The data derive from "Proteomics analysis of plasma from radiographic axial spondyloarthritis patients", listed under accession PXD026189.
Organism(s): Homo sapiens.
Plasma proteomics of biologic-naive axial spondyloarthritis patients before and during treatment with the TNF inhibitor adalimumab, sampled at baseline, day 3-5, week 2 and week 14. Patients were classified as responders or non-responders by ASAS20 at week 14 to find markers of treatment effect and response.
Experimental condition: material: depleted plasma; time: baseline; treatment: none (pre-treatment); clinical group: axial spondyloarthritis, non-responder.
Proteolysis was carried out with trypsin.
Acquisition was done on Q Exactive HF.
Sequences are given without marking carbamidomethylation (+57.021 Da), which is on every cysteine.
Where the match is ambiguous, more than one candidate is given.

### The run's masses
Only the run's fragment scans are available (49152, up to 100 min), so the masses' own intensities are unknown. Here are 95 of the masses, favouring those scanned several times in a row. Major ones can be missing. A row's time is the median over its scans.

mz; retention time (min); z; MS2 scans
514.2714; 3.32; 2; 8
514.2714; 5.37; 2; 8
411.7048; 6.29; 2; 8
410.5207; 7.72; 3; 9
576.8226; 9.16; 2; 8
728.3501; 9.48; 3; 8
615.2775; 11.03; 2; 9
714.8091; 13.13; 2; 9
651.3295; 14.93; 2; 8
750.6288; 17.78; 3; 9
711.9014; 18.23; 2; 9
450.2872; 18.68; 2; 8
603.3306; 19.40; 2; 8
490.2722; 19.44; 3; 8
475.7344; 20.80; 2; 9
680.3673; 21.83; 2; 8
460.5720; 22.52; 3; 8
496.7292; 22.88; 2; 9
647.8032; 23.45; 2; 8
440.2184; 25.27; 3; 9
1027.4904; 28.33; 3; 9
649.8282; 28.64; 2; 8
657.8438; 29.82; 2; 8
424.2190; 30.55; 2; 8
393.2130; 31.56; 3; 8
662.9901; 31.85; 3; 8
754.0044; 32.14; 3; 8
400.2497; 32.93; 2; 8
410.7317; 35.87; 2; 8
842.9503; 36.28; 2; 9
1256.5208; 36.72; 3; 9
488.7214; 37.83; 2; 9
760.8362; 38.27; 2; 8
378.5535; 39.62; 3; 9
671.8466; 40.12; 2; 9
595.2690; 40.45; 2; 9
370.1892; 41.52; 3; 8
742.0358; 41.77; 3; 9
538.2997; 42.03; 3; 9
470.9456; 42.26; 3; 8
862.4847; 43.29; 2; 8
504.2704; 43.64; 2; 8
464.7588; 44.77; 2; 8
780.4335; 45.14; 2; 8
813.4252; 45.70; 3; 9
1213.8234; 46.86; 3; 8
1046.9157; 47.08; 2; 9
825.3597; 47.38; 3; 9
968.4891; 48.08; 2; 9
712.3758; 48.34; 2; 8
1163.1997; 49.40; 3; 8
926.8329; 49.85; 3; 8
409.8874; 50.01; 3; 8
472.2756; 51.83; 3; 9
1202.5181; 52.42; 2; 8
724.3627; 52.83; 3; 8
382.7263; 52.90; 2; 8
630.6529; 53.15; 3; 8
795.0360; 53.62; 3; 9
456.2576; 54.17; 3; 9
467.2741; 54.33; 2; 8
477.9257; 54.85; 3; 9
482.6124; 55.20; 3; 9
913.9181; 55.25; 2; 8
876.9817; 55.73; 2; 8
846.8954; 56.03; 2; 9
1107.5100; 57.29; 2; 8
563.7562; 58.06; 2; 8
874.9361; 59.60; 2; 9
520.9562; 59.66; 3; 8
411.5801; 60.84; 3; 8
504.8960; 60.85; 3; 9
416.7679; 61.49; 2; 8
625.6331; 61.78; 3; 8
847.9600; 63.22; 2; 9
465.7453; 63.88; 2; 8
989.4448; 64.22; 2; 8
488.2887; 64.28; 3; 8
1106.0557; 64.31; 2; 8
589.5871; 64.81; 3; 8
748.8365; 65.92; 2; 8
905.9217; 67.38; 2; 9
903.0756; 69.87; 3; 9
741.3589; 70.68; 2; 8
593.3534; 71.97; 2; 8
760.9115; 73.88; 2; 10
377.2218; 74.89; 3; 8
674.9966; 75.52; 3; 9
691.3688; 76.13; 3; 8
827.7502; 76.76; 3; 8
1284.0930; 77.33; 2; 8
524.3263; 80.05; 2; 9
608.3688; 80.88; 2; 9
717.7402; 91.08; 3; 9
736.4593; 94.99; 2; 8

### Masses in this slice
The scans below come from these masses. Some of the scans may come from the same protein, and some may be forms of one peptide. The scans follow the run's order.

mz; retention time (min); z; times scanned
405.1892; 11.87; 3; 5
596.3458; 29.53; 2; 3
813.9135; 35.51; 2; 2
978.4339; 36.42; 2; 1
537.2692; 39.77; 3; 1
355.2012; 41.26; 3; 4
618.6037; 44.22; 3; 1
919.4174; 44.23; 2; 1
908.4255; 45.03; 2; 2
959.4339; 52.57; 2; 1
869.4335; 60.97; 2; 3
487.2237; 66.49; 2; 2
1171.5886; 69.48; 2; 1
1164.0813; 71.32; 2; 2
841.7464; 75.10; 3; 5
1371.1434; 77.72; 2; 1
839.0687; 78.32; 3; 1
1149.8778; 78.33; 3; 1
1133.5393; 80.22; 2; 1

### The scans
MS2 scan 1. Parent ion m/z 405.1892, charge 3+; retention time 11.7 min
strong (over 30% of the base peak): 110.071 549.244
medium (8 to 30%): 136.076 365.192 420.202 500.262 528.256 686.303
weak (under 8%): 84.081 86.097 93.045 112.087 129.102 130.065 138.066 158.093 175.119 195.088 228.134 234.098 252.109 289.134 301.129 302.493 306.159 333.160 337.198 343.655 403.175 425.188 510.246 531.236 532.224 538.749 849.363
Explained peaks: y1 +R (175.12); y2 +M (306.16); y3 +N (420.20); y4 +E (549.24); y5 +H (686.30); y5²⁺ (343.66); y6 +Y (849.36); y6²⁺ (425.19); y9²⁺ +GGL (538.75); b2 +HG (195.09); b3 +G (252.11); b4 +L (365.19); b5 +Y (528.26); b6²⁺ +H (333.16); y1-NH3 (158.09); y2-NH3 (289.13); y3-NH3 (403.18); y4-H2O (531.24); b3-H2O (234.10); a4 (337.20); a5 (500.26); int. GGL (228.13); int. YH (301.13); imm L/I (86.10); imm H (110.07); imm R-NH3 (112.09); imm Y (136.08)
Possible sequences:
1. HGGLYHENMR, 0.99
Protein: Complement factor H (CFH, P08603)

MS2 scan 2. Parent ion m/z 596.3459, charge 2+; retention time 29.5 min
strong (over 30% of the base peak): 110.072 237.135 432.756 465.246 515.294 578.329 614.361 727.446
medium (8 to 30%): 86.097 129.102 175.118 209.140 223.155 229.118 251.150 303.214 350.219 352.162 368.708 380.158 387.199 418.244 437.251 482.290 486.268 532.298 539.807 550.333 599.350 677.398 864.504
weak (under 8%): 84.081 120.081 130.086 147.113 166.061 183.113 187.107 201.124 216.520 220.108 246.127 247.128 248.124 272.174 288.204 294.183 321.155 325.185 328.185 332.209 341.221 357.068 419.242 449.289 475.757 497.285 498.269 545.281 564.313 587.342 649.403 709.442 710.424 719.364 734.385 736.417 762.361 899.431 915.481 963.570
Explained peaks: y1 +K (147.11); y2 +R (303.21); y3 +D (418.24); y4 +P (515.29); y5 +V (614.36); y6 +L (727.45); y7 +H (864.50); y7²⁺ (432.76); y8 +V (963.57); y8²⁺ (482.29); y9²⁺ +D (539.81); b2 +ID (229.12); b3 +V (328.19); b4 +H (465.25); b5 +L (578.33); b6 +V (677.40); y1-H2O (129.10); y1-NH3 (130.09); y4-H2O (497.29); y4-NH3 (498.27); y6-H2O (709.44); y6-NH3 (710.42); a2 (201.12); a4 (437.25); a5 (550.33); a6 (649.40); parent-H2O²⁺ (587.34); int. VH-CO (209.14); int. HL-CO (223.16); int. VH (237.14); int. HL (251.15); int. VHL (350.22); int. DVH (352.16); int. VHLV (449.29); imm K-NH3 (84.08); imm L/I (86.10); imm H (110.07)
Possible sequences:
1. IDVHLVPDRK, 0.99
Protein: Complement factor H (CFH, P08603)

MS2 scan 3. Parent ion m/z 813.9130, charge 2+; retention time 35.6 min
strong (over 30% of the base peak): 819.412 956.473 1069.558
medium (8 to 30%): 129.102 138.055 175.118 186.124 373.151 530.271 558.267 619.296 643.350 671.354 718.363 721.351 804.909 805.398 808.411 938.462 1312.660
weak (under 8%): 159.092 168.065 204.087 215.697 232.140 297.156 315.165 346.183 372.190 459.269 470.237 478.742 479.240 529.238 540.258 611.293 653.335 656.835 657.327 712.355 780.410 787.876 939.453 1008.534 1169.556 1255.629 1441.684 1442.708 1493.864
Explained peaks: y1 +R (175.12); y2 +G (232.14); y3 +N (346.18); y4 +I (459.27); y5 +C (619.30); y6 +V (718.36); y7 +T (819.41); y8 +H (956.47); y8²⁺ (478.74); y9 +I (1069.56); y10 +W (1255.63); y11 +G (1312.66); y11²⁺ (656.84); y12 +E (1441.68); y12²⁺ (721.35); b2 +GK (186.12); b3 +E (315.17); b4 +G (372.19); b5 +W (558.27); b6 +I (671.35); b7 +H (808.41); b9 +TV (1008.53); y8-H2O (938.46); y8-NH3 (939.45); y12-H2O²⁺ (712.36); b3-H2O (297.16); b5-H2O (540.26); b6-H2O (653.34); a5 (530.27); a7 (780.41); parent-H2O²⁺ (804.91); parent-NH3²⁺ (805.40); int. EGW (373.15); imm W (159.09)
Possible sequences:
1. GKEGWIHTVCINGR, 0.99
Protein: Complement factor H (CFH, P08603)

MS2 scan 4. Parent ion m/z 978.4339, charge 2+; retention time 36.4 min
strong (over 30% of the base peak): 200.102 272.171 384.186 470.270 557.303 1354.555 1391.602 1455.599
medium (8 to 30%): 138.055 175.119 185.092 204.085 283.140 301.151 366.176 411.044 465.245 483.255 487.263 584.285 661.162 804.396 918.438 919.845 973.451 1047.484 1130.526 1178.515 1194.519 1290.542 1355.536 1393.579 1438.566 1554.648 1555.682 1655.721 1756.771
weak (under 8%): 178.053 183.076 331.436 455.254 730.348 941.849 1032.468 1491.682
Explained peaks: y1 +R (175.12); y2 +P (272.17); y4 +PT (470.27); y5 +S (557.30); y7 +GW(+3.99) (804.40); y8 +N (918.44); y9 +E (1047.48); y10 +M(+15.99) (1194.52); y11 +C (1354.56); y12 +T (1455.60); y13 +V (1554.65); y14 +T (1655.72); y15 +T (1756.77); b2 +AQ (200.10); b3 +T (301.15); y6-NH3 (730.35); y10-CH4SO (1130.53); y12-CH4SO (1391.60); y12-NH3 (1438.57); b2-NH3 (183.08); b3-H2O (283.14); b4-H2O (384.19); b5-H2O (483.26); int. SP (185.09)
Possible sequences:
1. AQTTVTCM(+15.99)ENGW(+3.99)SPTPR, 0.90
Protein: Complement factor H (CFH, P08603)

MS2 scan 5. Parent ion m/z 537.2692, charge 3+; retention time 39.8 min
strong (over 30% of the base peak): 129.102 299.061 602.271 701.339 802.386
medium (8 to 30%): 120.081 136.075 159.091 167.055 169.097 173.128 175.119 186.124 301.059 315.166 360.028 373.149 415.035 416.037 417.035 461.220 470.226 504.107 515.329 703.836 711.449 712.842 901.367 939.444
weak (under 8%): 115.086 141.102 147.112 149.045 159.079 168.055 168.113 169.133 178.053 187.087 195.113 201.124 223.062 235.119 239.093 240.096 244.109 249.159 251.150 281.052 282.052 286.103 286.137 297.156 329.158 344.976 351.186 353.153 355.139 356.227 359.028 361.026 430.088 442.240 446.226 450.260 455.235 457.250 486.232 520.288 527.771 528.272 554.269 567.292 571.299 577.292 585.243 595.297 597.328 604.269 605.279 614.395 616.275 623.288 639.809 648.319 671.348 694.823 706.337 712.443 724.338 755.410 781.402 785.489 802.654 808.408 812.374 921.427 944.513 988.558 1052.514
Against scan 3, this peptide measures about 17.03 Da lighter. The peaks in common include that scan's b2, b3, b6, b7 and y1. Shifted by that mass: that scan's y3 to 329.16, y4 to 442.24, y5 to 602.27, y6 to 701.34, y7 to 802.39.
Explained peaks: y1 +R (175.12); y3 +N(-17.03)G (329.16); y4 +I (442.24); y5 +C (602.27); y6 +V (701.34); y7 +T (802.39); y8 +H (939.44); y8²⁺ (470.23); y11²⁺ +GWI (648.32); y12²⁺ +E (712.84); b2 +GK (186.12); b3 +E (315.17); b6 +GWI (671.35); b7 +H (808.41); b8²⁺ +T (455.24); y5-NH3 (585.24); y8-H2O (921.43); y8-H2O²⁺ (461.22); y11-NH3²⁺ (639.81); y12-H2O²⁺ (703.84); b2-H2O (168.11); b2-NH3 (169.10); b3-H2O (297.16); b8-H2O²⁺ (446.23); int. EGW-H2O (355.14); int. EGW (373.15); int. EGWI (486.23); imm W (159.09)
Possible sequences:
1. GKEGWIHTVCIN(-17.03)GR, 0.70
Protein: Complement factor H (CFH, P08603), if the peptide is right

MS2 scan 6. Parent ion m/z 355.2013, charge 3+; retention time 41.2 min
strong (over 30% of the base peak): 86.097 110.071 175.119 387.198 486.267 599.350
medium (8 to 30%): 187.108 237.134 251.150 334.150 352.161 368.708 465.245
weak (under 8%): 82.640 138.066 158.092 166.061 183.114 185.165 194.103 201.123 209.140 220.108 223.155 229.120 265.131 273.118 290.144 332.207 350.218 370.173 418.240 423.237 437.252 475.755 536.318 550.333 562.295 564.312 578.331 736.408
Compared with scan 2, this peptide measures about 128.10 Da lighter. Shared peaks include scan 2's b2, b4 and b5. Moved by the same mass: scan 2's y2 to 175.12 (y1 here), y3 to 290.14 (y2 here), y4 to 387.20 (y3 here), y5 to 486.27 (y4 here), y6 to 599.35 (y5 here).
Explained peaks: y1 +R (175.12); y2 +D (290.14); y3 +P (387.20); y3²⁺ (194.10); y4 +V (486.27); y5 +L (599.35); y6 +H (736.41); y6²⁺ (368.71); y7²⁺ +V (418.24); y8²⁺ +D (475.76); b2 +ID (229.12); b4 +VH (465.25); b5 +L (578.33); y1-NH3 (158.09); y2-NH3 (273.12); y3-NH3 (370.17); a2 (201.12); a4 (437.25); a5 (550.33); int. VH-CO (209.14); int. HL-CO (223.16); int. VH (237.13); int. HL (251.15); int. VHL (350.22); int. DVH (352.16); imm L/I (86.10); imm H (110.07)
Possible sequences:
1. IDVHLVPDR, 0.99
Protein: Complement factor H (CFH, P08603)

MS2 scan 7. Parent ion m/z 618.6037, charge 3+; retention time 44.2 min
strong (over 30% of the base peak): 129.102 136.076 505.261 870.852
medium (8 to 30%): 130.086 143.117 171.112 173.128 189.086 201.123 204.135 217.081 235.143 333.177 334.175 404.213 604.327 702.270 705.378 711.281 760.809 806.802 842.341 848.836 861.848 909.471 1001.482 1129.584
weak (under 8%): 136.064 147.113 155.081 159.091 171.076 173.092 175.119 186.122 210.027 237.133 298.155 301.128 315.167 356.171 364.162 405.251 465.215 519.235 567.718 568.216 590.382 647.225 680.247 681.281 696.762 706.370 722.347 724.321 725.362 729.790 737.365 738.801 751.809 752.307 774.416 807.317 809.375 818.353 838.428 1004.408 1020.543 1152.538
Explained peaks: y1 +K (147.11); y2 +G (204.14); y3 +C (364.16); y4 +T (465.22); y7 +GSI (722.35); y8 +S (809.38); y11²⁺ +GE(+37.96)T (567.72); y14²⁺ +TAD (711.28); y15²⁺ +V (760.81); y16²⁺ +Y (842.34); y17²⁺ +G (870.85); b2 +LG (171.11); b3 +Y (334.18); y1-H2O (129.10); y1-NH3 (130.09); y2-H2O (186.12); y14-H2O²⁺ (702.27); y15-H2O²⁺ (751.81); y15-NH3²⁺ (752.31); y17-H2O²⁺ (861.85); a2 (143.12); int. TA-H2O (155.08); int. TS-H2O (171.08); int. TA (173.09); int. VT-CO (173.13); int. TS (189.09); int. VT (201.12); imm Y (136.08); y11²⁺+i (568.22)
Possible sequences:
1. LGYVTADGETSGSITCGK + a potassium ion in place of a proton (+37.956 Da) (site open), 0.90
Protein: Complement factor H (CFH, P08603)

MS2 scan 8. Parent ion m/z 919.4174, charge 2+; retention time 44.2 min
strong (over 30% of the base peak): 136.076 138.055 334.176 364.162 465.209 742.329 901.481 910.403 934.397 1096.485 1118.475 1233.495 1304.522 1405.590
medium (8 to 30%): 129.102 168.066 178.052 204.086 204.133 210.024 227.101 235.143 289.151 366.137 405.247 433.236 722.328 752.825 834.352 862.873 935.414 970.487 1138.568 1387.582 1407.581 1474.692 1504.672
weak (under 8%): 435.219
Compared with scan 7, this peptide measures about 15.97 Da lighter. Shared peaks include that scan's b3, y2, y3 and y4. Moved by the same mass, divided by the ion's charge: that scan's y15²⁺ to 752.83, y16²⁺ to 834.35, y17²⁺ to 862.87.
Explained peaks: y2 +GK (204.13); y3 +C (364.16); y4 +T (465.21); y11 (1096.49); y12 +D(+21.98) (1233.50); y13 +A (1304.52); y14 +T (1405.59); y15 +V (1504.67); y15²⁺ (752.83); y16²⁺ +Y (834.35); y17²⁺ +G (862.87); b3 +LGY (334.18); b4 +V (433.24); b7 +TAD(+21.98) (742.33); b15 (1474.69); y1-H2O (129.10); y14-H2O (1387.58); a4 (405.25); parent-H2O²⁺ (910.40); int. YVTA (435.22); imm Y (136.08)
Possible sequences:
1. LGYVTADGETSGSITCGK + a sodium ion in place of a proton (+21.982 Da) (site open), 0.90
Protein: Complement factor H (CFH, P08603)

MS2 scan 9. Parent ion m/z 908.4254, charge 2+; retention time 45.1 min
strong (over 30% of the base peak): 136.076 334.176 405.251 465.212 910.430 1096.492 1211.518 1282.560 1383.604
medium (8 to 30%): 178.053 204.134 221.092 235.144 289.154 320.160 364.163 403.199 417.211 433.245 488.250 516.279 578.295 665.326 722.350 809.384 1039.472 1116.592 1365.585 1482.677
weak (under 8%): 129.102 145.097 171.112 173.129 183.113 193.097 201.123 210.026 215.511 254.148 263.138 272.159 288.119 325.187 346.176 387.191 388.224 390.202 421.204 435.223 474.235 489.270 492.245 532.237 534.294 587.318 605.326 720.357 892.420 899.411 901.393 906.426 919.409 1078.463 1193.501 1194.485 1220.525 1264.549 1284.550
Compared with scan 8, this peptide measures about 21.98 Da lighter. Shared peaks include that scan's b3, b4, y2, y3, y4 and y11. Moved by the same mass: scan 8's b7 to 720.36, y12 to 1211.52, y13 to 1282.56, y14 to 1383.60, y15 to 1482.68.
Explained peaks: y2 +GK (204.13); y3 +C (364.16); y4 +T (465.21); y5 +I (578.30); y6 +S (665.33); y7 +G (722.35); y8 +S (809.38); y9 +T (910.43); y10 +E (1039.47); y11 +G (1096.49); y12 +D (1211.52); y13 +A (1282.56); y14 +T (1383.60); y15 +V (1482.68); b2 +LG (171.11); b3 +Y (334.18); b4 +V (433.25); b5 +T (534.29); b6 +A (605.33); b7 +D (720.36); b9 +GE (906.43); y1-H2O (129.10); y9-H2O (892.42); y12-H2O (1193.50); y12-NH3 (1194.49); y13-H2O (1264.55); y14-H2O (1365.59); b5-H2O (516.28); b6-H2O (587.32); a4 (405.25); parent-H2O²⁺ (899.41); int. VT-CO (173.13); int. VT-H2O (183.11); int. GY-CO (193.10); int. VT (201.12); int. GY (221.09); int. YV-CO (235.14); int. VTA-H2O (254.15); int. YV (263.14); int. VTA (272.16); int. TAD (288.12); int. GYV (320.16); int. VTAD (387.19); int. GYVT (421.20); int. YVTA (435.22); imm Y (136.08)
Possible sequences:
1. LGYVTADGETSGSITCGK, 0.99
Protein: Complement factor H (CFH, P08603)

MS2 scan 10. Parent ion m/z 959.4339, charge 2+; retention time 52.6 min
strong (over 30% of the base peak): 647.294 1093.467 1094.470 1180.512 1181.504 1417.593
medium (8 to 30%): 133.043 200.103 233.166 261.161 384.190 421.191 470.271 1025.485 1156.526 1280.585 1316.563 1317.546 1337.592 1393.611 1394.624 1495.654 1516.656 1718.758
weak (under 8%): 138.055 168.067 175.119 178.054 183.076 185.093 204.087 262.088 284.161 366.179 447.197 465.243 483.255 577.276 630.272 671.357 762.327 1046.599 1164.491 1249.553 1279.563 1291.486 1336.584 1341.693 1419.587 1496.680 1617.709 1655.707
Explained peaks: y1 +R (175.12); y4 +PTP (470.27); y9 (1025.49); y10 +M (1156.53); y11 +C (1316.56); y12 +T (1417.59); y13 +V (1516.66); y14 +T (1617.71); y15 +T (1718.76); b2 +AQ (200.10); b2-NH3 (183.08); b4-H2O (384.19); b5-H2O (483.26); imm C(cam) (133.04)
Possible sequences:
1. AQTTVTCMENGWS(-18.01)PTPR, 0.45
2. AQTTVTCME(-18.01)NGWSPTPR, 0.40
Localization is not certain.
Protein: Complement factor H (CFH, P08603)

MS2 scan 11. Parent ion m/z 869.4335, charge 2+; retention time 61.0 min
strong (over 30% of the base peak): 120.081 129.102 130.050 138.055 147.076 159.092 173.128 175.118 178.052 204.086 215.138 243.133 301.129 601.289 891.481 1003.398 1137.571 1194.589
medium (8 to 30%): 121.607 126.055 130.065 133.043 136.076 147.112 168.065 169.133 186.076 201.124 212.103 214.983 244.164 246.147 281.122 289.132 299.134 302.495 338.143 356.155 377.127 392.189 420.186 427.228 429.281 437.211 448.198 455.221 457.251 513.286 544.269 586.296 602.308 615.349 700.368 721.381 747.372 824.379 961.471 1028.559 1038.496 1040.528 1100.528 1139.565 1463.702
Explained peaks: y1 +Q (147.08); y2 +V (246.15); y5 +PNS (544.27); y6 +G (601.29); y7 +V (700.37); b7 (824.38); b9 +TI (1038.50); b10 +V (1137.57); b11 +G (1194.59); y1-NH3 (130.05); b3-H2O (377.13); int. PNS-H2O (281.12); int. PNS (299.13); int. GPNS (356.16); int. PGFTIV (615.35); imm F (120.08); imm C(cam) (133.04)
Possible sequences:
1. FSCKPGFTIVGPNSVQ, 0.90
Protein: Complement factor H (CFH, P08603)

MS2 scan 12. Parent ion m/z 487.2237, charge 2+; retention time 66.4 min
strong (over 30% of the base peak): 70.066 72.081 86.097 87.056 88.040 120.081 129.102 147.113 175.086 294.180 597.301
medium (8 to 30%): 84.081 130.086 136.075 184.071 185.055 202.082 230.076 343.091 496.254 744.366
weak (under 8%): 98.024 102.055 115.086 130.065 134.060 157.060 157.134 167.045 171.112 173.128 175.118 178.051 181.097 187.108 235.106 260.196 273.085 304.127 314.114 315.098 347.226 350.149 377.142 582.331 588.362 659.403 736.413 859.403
Explained peaks: y1 +K (147.11); y2 +F (294.18); y3 +W(+15.99) (496.25); y4 +T (597.30); y5 +F (744.37); y6 +D (859.40); b2 +ND (230.08); b3 +F (377.14); y1-H2O (129.10); y1-NH3 (130.09); a1 (87.06); a2 (202.08); int. TW(+15.99) (304.13); int. W(+15.99)F (350.15); imm K-NH3 (84.08); imm D (88.04); imm F (120.08)
Possible sequences:
1. NDFTW(+15.99)FK, 0.90
Protein: Complement factor H (CFH, P08603)

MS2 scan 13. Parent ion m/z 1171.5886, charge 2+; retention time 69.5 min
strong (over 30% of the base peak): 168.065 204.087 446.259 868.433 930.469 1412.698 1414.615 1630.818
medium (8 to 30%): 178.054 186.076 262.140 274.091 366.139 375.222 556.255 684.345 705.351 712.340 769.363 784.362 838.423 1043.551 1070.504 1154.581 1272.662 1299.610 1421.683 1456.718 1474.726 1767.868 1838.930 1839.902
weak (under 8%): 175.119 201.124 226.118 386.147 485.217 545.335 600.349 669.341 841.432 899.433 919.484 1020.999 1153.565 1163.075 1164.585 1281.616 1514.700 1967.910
Explained peaks: y2 +DK (262.14); y3 +I (375.22); y4 +A (446.26); y5 +V (545.34); y6 +C (705.35); y8 +PQ (930.47); y9 +L (1043.55); y11 +TQ (1272.66); y12 +W(+15.99) (1474.73); y14 +GV (1630.82); y15 +H (1767.87); y17²⁺ +CI (1021.00); b2 +SI (201.12); b6 (712.34); b7 +G (769.36); b8 +V (868.43); b9 +W(+15.99) (1070.50); b11 +TQ (1299.61); b12 +L (1412.70); y10-NH3 (1154.58); y12-H2O (1456.72); a6 (684.35); parent-NH3²⁺ (1163.08); int. PQ (226.12); int. PQC (386.15); int. PQCV (485.22); int. PQCVA (556.26); int. PQCVAI (669.34)
Possible sequences:
1. SITCIHGVW(+15.99)TQLPQCVAIDK, 0.90
Protein: Complement factor H (CFH, P08603)

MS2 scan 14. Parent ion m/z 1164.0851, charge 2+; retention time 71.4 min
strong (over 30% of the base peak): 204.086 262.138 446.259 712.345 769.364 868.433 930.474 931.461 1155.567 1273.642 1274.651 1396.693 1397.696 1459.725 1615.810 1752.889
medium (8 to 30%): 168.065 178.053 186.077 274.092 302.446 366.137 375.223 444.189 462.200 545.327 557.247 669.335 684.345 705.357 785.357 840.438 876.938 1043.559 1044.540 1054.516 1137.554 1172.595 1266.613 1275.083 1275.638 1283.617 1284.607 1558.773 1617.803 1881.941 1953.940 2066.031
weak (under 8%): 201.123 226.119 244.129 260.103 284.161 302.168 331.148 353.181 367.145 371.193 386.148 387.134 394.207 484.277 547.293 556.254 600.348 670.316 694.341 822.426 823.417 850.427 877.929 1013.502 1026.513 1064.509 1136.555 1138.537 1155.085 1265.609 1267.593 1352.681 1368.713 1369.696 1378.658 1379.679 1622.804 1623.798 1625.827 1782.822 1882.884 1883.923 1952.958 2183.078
Relative to scan 13, the neutral mass is about 15.01 Da lighter. Recurring here: that scan's b6, b7, b8, y2, y3, y4, y5 and y6. Shifted by that mass, divided by the ion's charge: scan 13's y12 to 1459.73, y14 to 1615.81, y15 to 1752.89, y17²⁺ to 1013.50.
Explained peaks: y2 +DK (262.14); y3 +I (375.22); y4 +A (446.26); y5 +V (545.33); y6 +C (705.36); y8 +PQ(+0.98) (931.46); y9 +L (1044.54); y10 +Q (1172.60); y11 +T (1273.64); y12 +W (1459.73); y13 +V (1558.77); y14 +G (1615.81); y15 +H (1752.89); y15²⁺ (876.94); y17²⁺ +CI (1013.50); b2 +SI (201.12); b3 +T (302.17); b4 +C (462.20); b6 +IH (712.35); b7 +G (769.36); b8 +V (868.43); b9 +W (1054.52); b10 +T (1155.57); b11 +Q (1283.62); b12 +L (1396.69); b14 +PQ(+0.98) (1622.80); b15 +C (1782.82); b17 +VA (1952.96); b18 +I (2066.03); y2-H2O (244.13); y9-H2O (1026.51); b3-H2O (284.16); b4-H2O (444.19); b6-H2O (694.34); b8-H2O (850.43); b10-H2O (1137.55); b11-H2O (1265.61); b12-NH3 (1379.68); a6 (684.35); a8 (840.44); a12 (1368.71); parent-H2O²⁺ (1155.09); int. PQ(+0.98)C (387.13); y11+i (1274.65); b12+i (1397.70); b14+i (1623.80)
Possible sequences:
1. SITCIHGVWTQLPQ(+0.98)CVAIDK, 0.95
Protein: Complement factor H (CFH, P08603)

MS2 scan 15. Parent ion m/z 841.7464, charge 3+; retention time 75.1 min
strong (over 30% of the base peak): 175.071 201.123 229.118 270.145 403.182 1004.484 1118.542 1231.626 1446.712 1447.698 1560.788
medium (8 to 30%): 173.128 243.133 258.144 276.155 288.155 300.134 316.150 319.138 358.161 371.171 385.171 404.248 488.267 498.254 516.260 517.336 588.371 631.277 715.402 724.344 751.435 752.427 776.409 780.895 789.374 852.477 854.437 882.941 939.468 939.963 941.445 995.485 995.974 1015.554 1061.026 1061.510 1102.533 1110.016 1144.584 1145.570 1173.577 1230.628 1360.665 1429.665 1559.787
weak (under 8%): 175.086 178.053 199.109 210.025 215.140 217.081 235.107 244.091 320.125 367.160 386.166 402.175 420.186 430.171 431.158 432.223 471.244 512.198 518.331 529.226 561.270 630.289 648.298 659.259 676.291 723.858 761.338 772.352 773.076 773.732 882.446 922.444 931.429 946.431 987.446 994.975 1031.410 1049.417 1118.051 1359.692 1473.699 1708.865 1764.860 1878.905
Explained peaks: y2 +EK (276.16); y3 +K (404.25); y4 +L (517.34); y5 +A (588.37); y6 +Y (751.44); y7 +T (852.48); y8 +Y (1015.55); y9 +Q(+0.98) (1144.58); y10 +S (1231.63); y11 +E (1360.67); y12 +S (1447.70); y12²⁺ (724.34); y13 +I (1560.79); y13²⁺ (780.90); y14²⁺ +F (854.44); y15 +G (1764.86); y15²⁺ (882.94); y16 +N (1878.91); y16²⁺ (939.96); y17²⁺ +E (1004.48); y18²⁺ +I (1061.03); y19²⁺ +D (1118.54); b2 +SS (175.07); b3 +I (288.16); b4 +D (403.18); b5 +I (516.26); y2-H2O (258.14); y12-H2O (1429.67); y17-H2O²⁺ (995.49); y17-NH3²⁺ (995.97); y19-NH3²⁺ (1110.02); b3-H2O (270.15); b4-H2O (385.17); b5-H2O (498.25); int. SI-CO (173.13); int. SI (201.12); int. IE-CO (215.14); int. SE (217.08); int. ID (229.12); int. YA (235.11); int. IE (243.13); int. EN (244.09); int. SID (316.15); int. NGF (319.14); int. DIE (358.16); int. NGFI (432.22); int. IDIE (471.24)
Possible sequences:
1. SSIDIENGFISESQ(+0.98)YTYALKEK, 0.99
Protein: Complement factor H (CFH, P08603)

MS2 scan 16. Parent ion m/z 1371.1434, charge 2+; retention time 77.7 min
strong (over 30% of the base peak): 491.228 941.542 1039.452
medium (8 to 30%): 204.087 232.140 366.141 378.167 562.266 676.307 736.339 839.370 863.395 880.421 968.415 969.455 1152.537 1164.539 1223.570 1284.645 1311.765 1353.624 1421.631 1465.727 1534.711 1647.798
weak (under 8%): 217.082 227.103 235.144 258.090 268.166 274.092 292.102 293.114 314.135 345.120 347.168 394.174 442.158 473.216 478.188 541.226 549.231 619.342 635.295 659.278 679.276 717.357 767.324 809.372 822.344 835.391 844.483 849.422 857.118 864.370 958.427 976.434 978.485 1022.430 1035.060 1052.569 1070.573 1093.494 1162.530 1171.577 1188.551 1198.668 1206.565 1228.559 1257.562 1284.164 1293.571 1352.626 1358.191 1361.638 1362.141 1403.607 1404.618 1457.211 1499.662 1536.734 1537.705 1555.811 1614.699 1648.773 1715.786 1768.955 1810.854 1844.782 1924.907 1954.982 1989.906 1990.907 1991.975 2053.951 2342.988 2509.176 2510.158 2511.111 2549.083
Explained peaks: y2 +GR (232.14); y3 +D (347.17); y5 +CK (635.30); y6 +T (736.34); y7 +I (849.42); y10 +GEE (1164.54); y11 +E (1293.57); y12 +Q (1421.63); y13 +I (1534.71); y14 +L (1647.80); y15 +Y (1810.85); y16 +N (1924.91); y17 +E (2053.95); b9 (1093.49); b10 +L (1206.57); b21 (2509.18); y12-H2O (1403.61); y12-NH3 (1404.62); y19-H2O²⁺ (1162.53); b3-H2O (268.17); b10-H2O (1188.55); parent-H2O²⁺ (1361.64); parent-NH3²⁺ (1362.14); b21+i (2510.16)
Possible sequences:
1. VSVLCQENYLIQEGEEITCKDGR isolated at M+1, 0.85
2. VSVLCQ(+0.98)ENYLIQEGEEITCKDGR, 0.05
A deamidated peptide is hard to tell from a heavier isotope of the unmodified one.
Protein: Complement factor H (CFH, P08603)

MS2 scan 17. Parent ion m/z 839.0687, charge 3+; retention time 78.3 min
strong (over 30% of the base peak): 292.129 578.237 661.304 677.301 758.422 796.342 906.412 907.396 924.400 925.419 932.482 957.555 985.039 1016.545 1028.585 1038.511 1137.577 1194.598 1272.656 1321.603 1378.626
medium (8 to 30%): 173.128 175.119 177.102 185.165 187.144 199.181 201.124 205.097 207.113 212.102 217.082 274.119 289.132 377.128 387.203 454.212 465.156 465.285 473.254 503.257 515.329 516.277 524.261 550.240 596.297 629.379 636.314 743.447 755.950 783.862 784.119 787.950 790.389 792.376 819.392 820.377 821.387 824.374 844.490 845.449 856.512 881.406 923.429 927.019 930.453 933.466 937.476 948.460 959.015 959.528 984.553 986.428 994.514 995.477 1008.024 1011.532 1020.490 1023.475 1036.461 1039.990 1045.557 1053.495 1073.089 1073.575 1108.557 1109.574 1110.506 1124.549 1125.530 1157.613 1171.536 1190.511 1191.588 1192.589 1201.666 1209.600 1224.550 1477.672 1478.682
Compared with scan 11, the neutral mass is about 777.33 Da heavier. Recurring here: that scan's b7, b9, b10 and b11. Shifted by that mass: scan 11's y1 to 924.40 (y7 here), y2 to 1023.48 (y8 here), y5 to 1321.60 (y11 here), y6 to 1378.63 (y12 here), y7 to 1477.67 (y13 here).
Explained peaks: y4 (473.25); y5 +Y (636.31); y6 +C (796.34); y7 +Q (924.40); y8 +V (1023.48); y9 +S (1110.51); y10 +N (1224.55); y11 +P (1321.60); y11²⁺ (661.30); y12 +G (1378.63); y13 +V (1477.67); y17²⁺ (948.46); b6 (677.30); b7 +F (824.37); b8 +T (925.42); b9 +I (1038.51); b10 +V (1137.58); b11 +G (1194.60); b3-H2O (377.13); b8-H2O²⁺ (454.21); b9-H2O (1020.49); a2 (207.11); y13+i (1478.68)
Possible sequences:
1. FSCKPGFTIVGPNSVQCYHFGL, 0.99
Protein: Complement factor H (CFH, P08603)

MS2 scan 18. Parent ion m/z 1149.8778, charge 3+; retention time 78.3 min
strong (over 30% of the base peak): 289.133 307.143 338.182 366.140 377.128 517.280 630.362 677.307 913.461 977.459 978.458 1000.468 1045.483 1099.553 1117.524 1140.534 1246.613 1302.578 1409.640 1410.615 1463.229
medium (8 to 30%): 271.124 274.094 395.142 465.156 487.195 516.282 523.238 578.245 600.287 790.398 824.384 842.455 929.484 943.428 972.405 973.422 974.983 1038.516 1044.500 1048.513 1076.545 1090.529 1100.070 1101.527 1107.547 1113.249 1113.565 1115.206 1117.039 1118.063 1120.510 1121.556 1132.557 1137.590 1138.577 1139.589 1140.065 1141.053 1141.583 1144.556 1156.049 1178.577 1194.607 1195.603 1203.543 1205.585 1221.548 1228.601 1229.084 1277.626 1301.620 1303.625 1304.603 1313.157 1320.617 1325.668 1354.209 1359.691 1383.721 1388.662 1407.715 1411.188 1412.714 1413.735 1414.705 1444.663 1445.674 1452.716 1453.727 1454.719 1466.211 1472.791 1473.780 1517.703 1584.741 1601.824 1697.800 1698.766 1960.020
Explained peaks: no ion series assigned
Possible sequences: none found

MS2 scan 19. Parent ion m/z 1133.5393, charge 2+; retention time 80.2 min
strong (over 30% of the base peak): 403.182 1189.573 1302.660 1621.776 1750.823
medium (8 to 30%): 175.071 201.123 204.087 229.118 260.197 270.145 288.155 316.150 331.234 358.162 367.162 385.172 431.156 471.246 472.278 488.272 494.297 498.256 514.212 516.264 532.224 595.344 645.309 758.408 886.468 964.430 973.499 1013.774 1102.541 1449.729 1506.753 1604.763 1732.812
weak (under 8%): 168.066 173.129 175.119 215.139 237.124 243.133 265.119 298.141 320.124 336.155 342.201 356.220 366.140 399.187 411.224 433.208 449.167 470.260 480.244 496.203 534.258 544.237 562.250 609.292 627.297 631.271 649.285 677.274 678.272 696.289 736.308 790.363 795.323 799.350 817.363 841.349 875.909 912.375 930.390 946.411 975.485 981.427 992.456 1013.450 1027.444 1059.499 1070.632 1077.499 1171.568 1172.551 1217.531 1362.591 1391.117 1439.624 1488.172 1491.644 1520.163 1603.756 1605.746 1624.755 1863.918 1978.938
Against scan 15, this peptide measures about 257.15 Da lighter. Shared peaks include scan 15's b2, b3, b4 and b5. Moved by the same mass, divided by the ion's charge: scan 15's y8 to 758.41 (y6 here), y16 to 1621.78 (y14 here), y17²⁺ to 875.91 (y15²⁺ here).
Explained peaks: y2 +LK (260.20); y3 +A (331.23); y4 +Y (494.30); y5 +T (595.34); y6 +Y (758.41); y7 +Q (886.47); y8 +S (973.50); y9 +E (1102.54); y10 +S (1189.57); y11 +I (1302.66); y12 +F (1449.73); y13 +G (1506.75); y14 +N(+0.98) (1621.78); y15 +E (1750.82); y15²⁺ (875.91); y16 +I (1863.92); y17 +D (1978.94); b2 +SS (175.07); b3 +I (288.16); b4 +D (403.18); b5 +I (516.26); b6 +E (645.31); b8 +N(+0.98)G (817.36); b9 +F (964.43); b10 +I (1077.50); y10-H2O (1171.57); y10-NH3 (1172.55); y14-H2O (1603.76); y14-NH3 (1604.76); y15-H2O (1732.81); b3-H2O (270.15); b4-H2O (385.17); b5-H2O (498.26); b6-H2O (627.30); b8-H2O (799.35); b9-H2O (946.41); b10-H2O (1059.50); b14-NH3 (1491.64); a5 (488.27); int. SI-CO (173.13); int. SI (201.12); int. IE-CO (215.14); int. ID (229.12); int. YT-CO (237.12); int. IE (243.13); int. YT (265.12); int. SID-H2O (298.14); int. SID (316.15); int. N(+0.98)GF (320.12); int. TYA (336.16); int. IDI (342.20); int. DIE (358.16); int. N(+0.98)GFI (433.21); int. EN(+0.98)GF (449.17); int. IDIE (471.25)
Possible sequences:
1. SSIDIEN(+0.98)GFISESQYTYALK, 0.99
Protein: Complement factor H (CFH, P08603)

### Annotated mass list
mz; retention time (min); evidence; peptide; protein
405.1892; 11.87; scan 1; HGGLYHENMR; CFH
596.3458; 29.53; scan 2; IDVHLVPDRK; CFH
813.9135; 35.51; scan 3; GKEGWIHTVCINGR; CFH
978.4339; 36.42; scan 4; AQTTVTCM(+15.99)ENGW(+3.99)SPTPR; CFH
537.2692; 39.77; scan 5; GKEGWIHTVCIN(-17.03)GR (uncertain); CFH, if the peptide is right
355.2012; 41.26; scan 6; IDVHLVPDR; CFH
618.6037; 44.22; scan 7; LGYVTADGETSGSITCGK plus a potassium ion in place of a proton (+37.956 Da), site not determined; CFH
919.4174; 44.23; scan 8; LGYVTADGETSGSITCGK with a sodium ion in place of a proton (+21.982 Da); the site is not settled; CFH
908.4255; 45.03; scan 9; LGYVTADGETSGSITCGK; CFH
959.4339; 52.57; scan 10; AQTTVTCMENGWS(-18.01)PTPR (site uncertain); CFH
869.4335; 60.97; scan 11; FSCKPGFTIVGPNSVQ; CFH
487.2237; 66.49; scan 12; NDFTW(+15.99)FK; CFH
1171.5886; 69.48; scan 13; SITCIHGVW(+15.99)TQLPQCVAIDK; CFH
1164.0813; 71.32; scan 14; SITCIHGVWTQLPQ(+0.98)CVAIDK; CFH
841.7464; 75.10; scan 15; SSIDIENGFISESQ(+0.98)YTYALKEK; CFH
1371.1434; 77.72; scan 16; VSVLCQENYLIQEGEEITCKDGR isolated at M+1; CFH
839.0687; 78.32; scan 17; FSCKPGFTIVGPNSVQCYHFGL; CFH
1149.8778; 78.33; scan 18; no label; -
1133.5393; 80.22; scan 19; SSIDIEN(+0.98)GFISESQYTYALK; CFH

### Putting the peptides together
- Scans 1, 2, 3, 4, 6, 7, 8, 9, 10, 11, 12, 13, 14, 15, 16, 17 and 19: 13 peptides of Complement factor H (CFH, P08603). These scans cover residues 332-341, 425-441, 451-472, 479-496, 521-527, 574-583, 595-616, 730-749, 783-796 and 835-857 of its 1231 residues. Scan 5 may belong here too.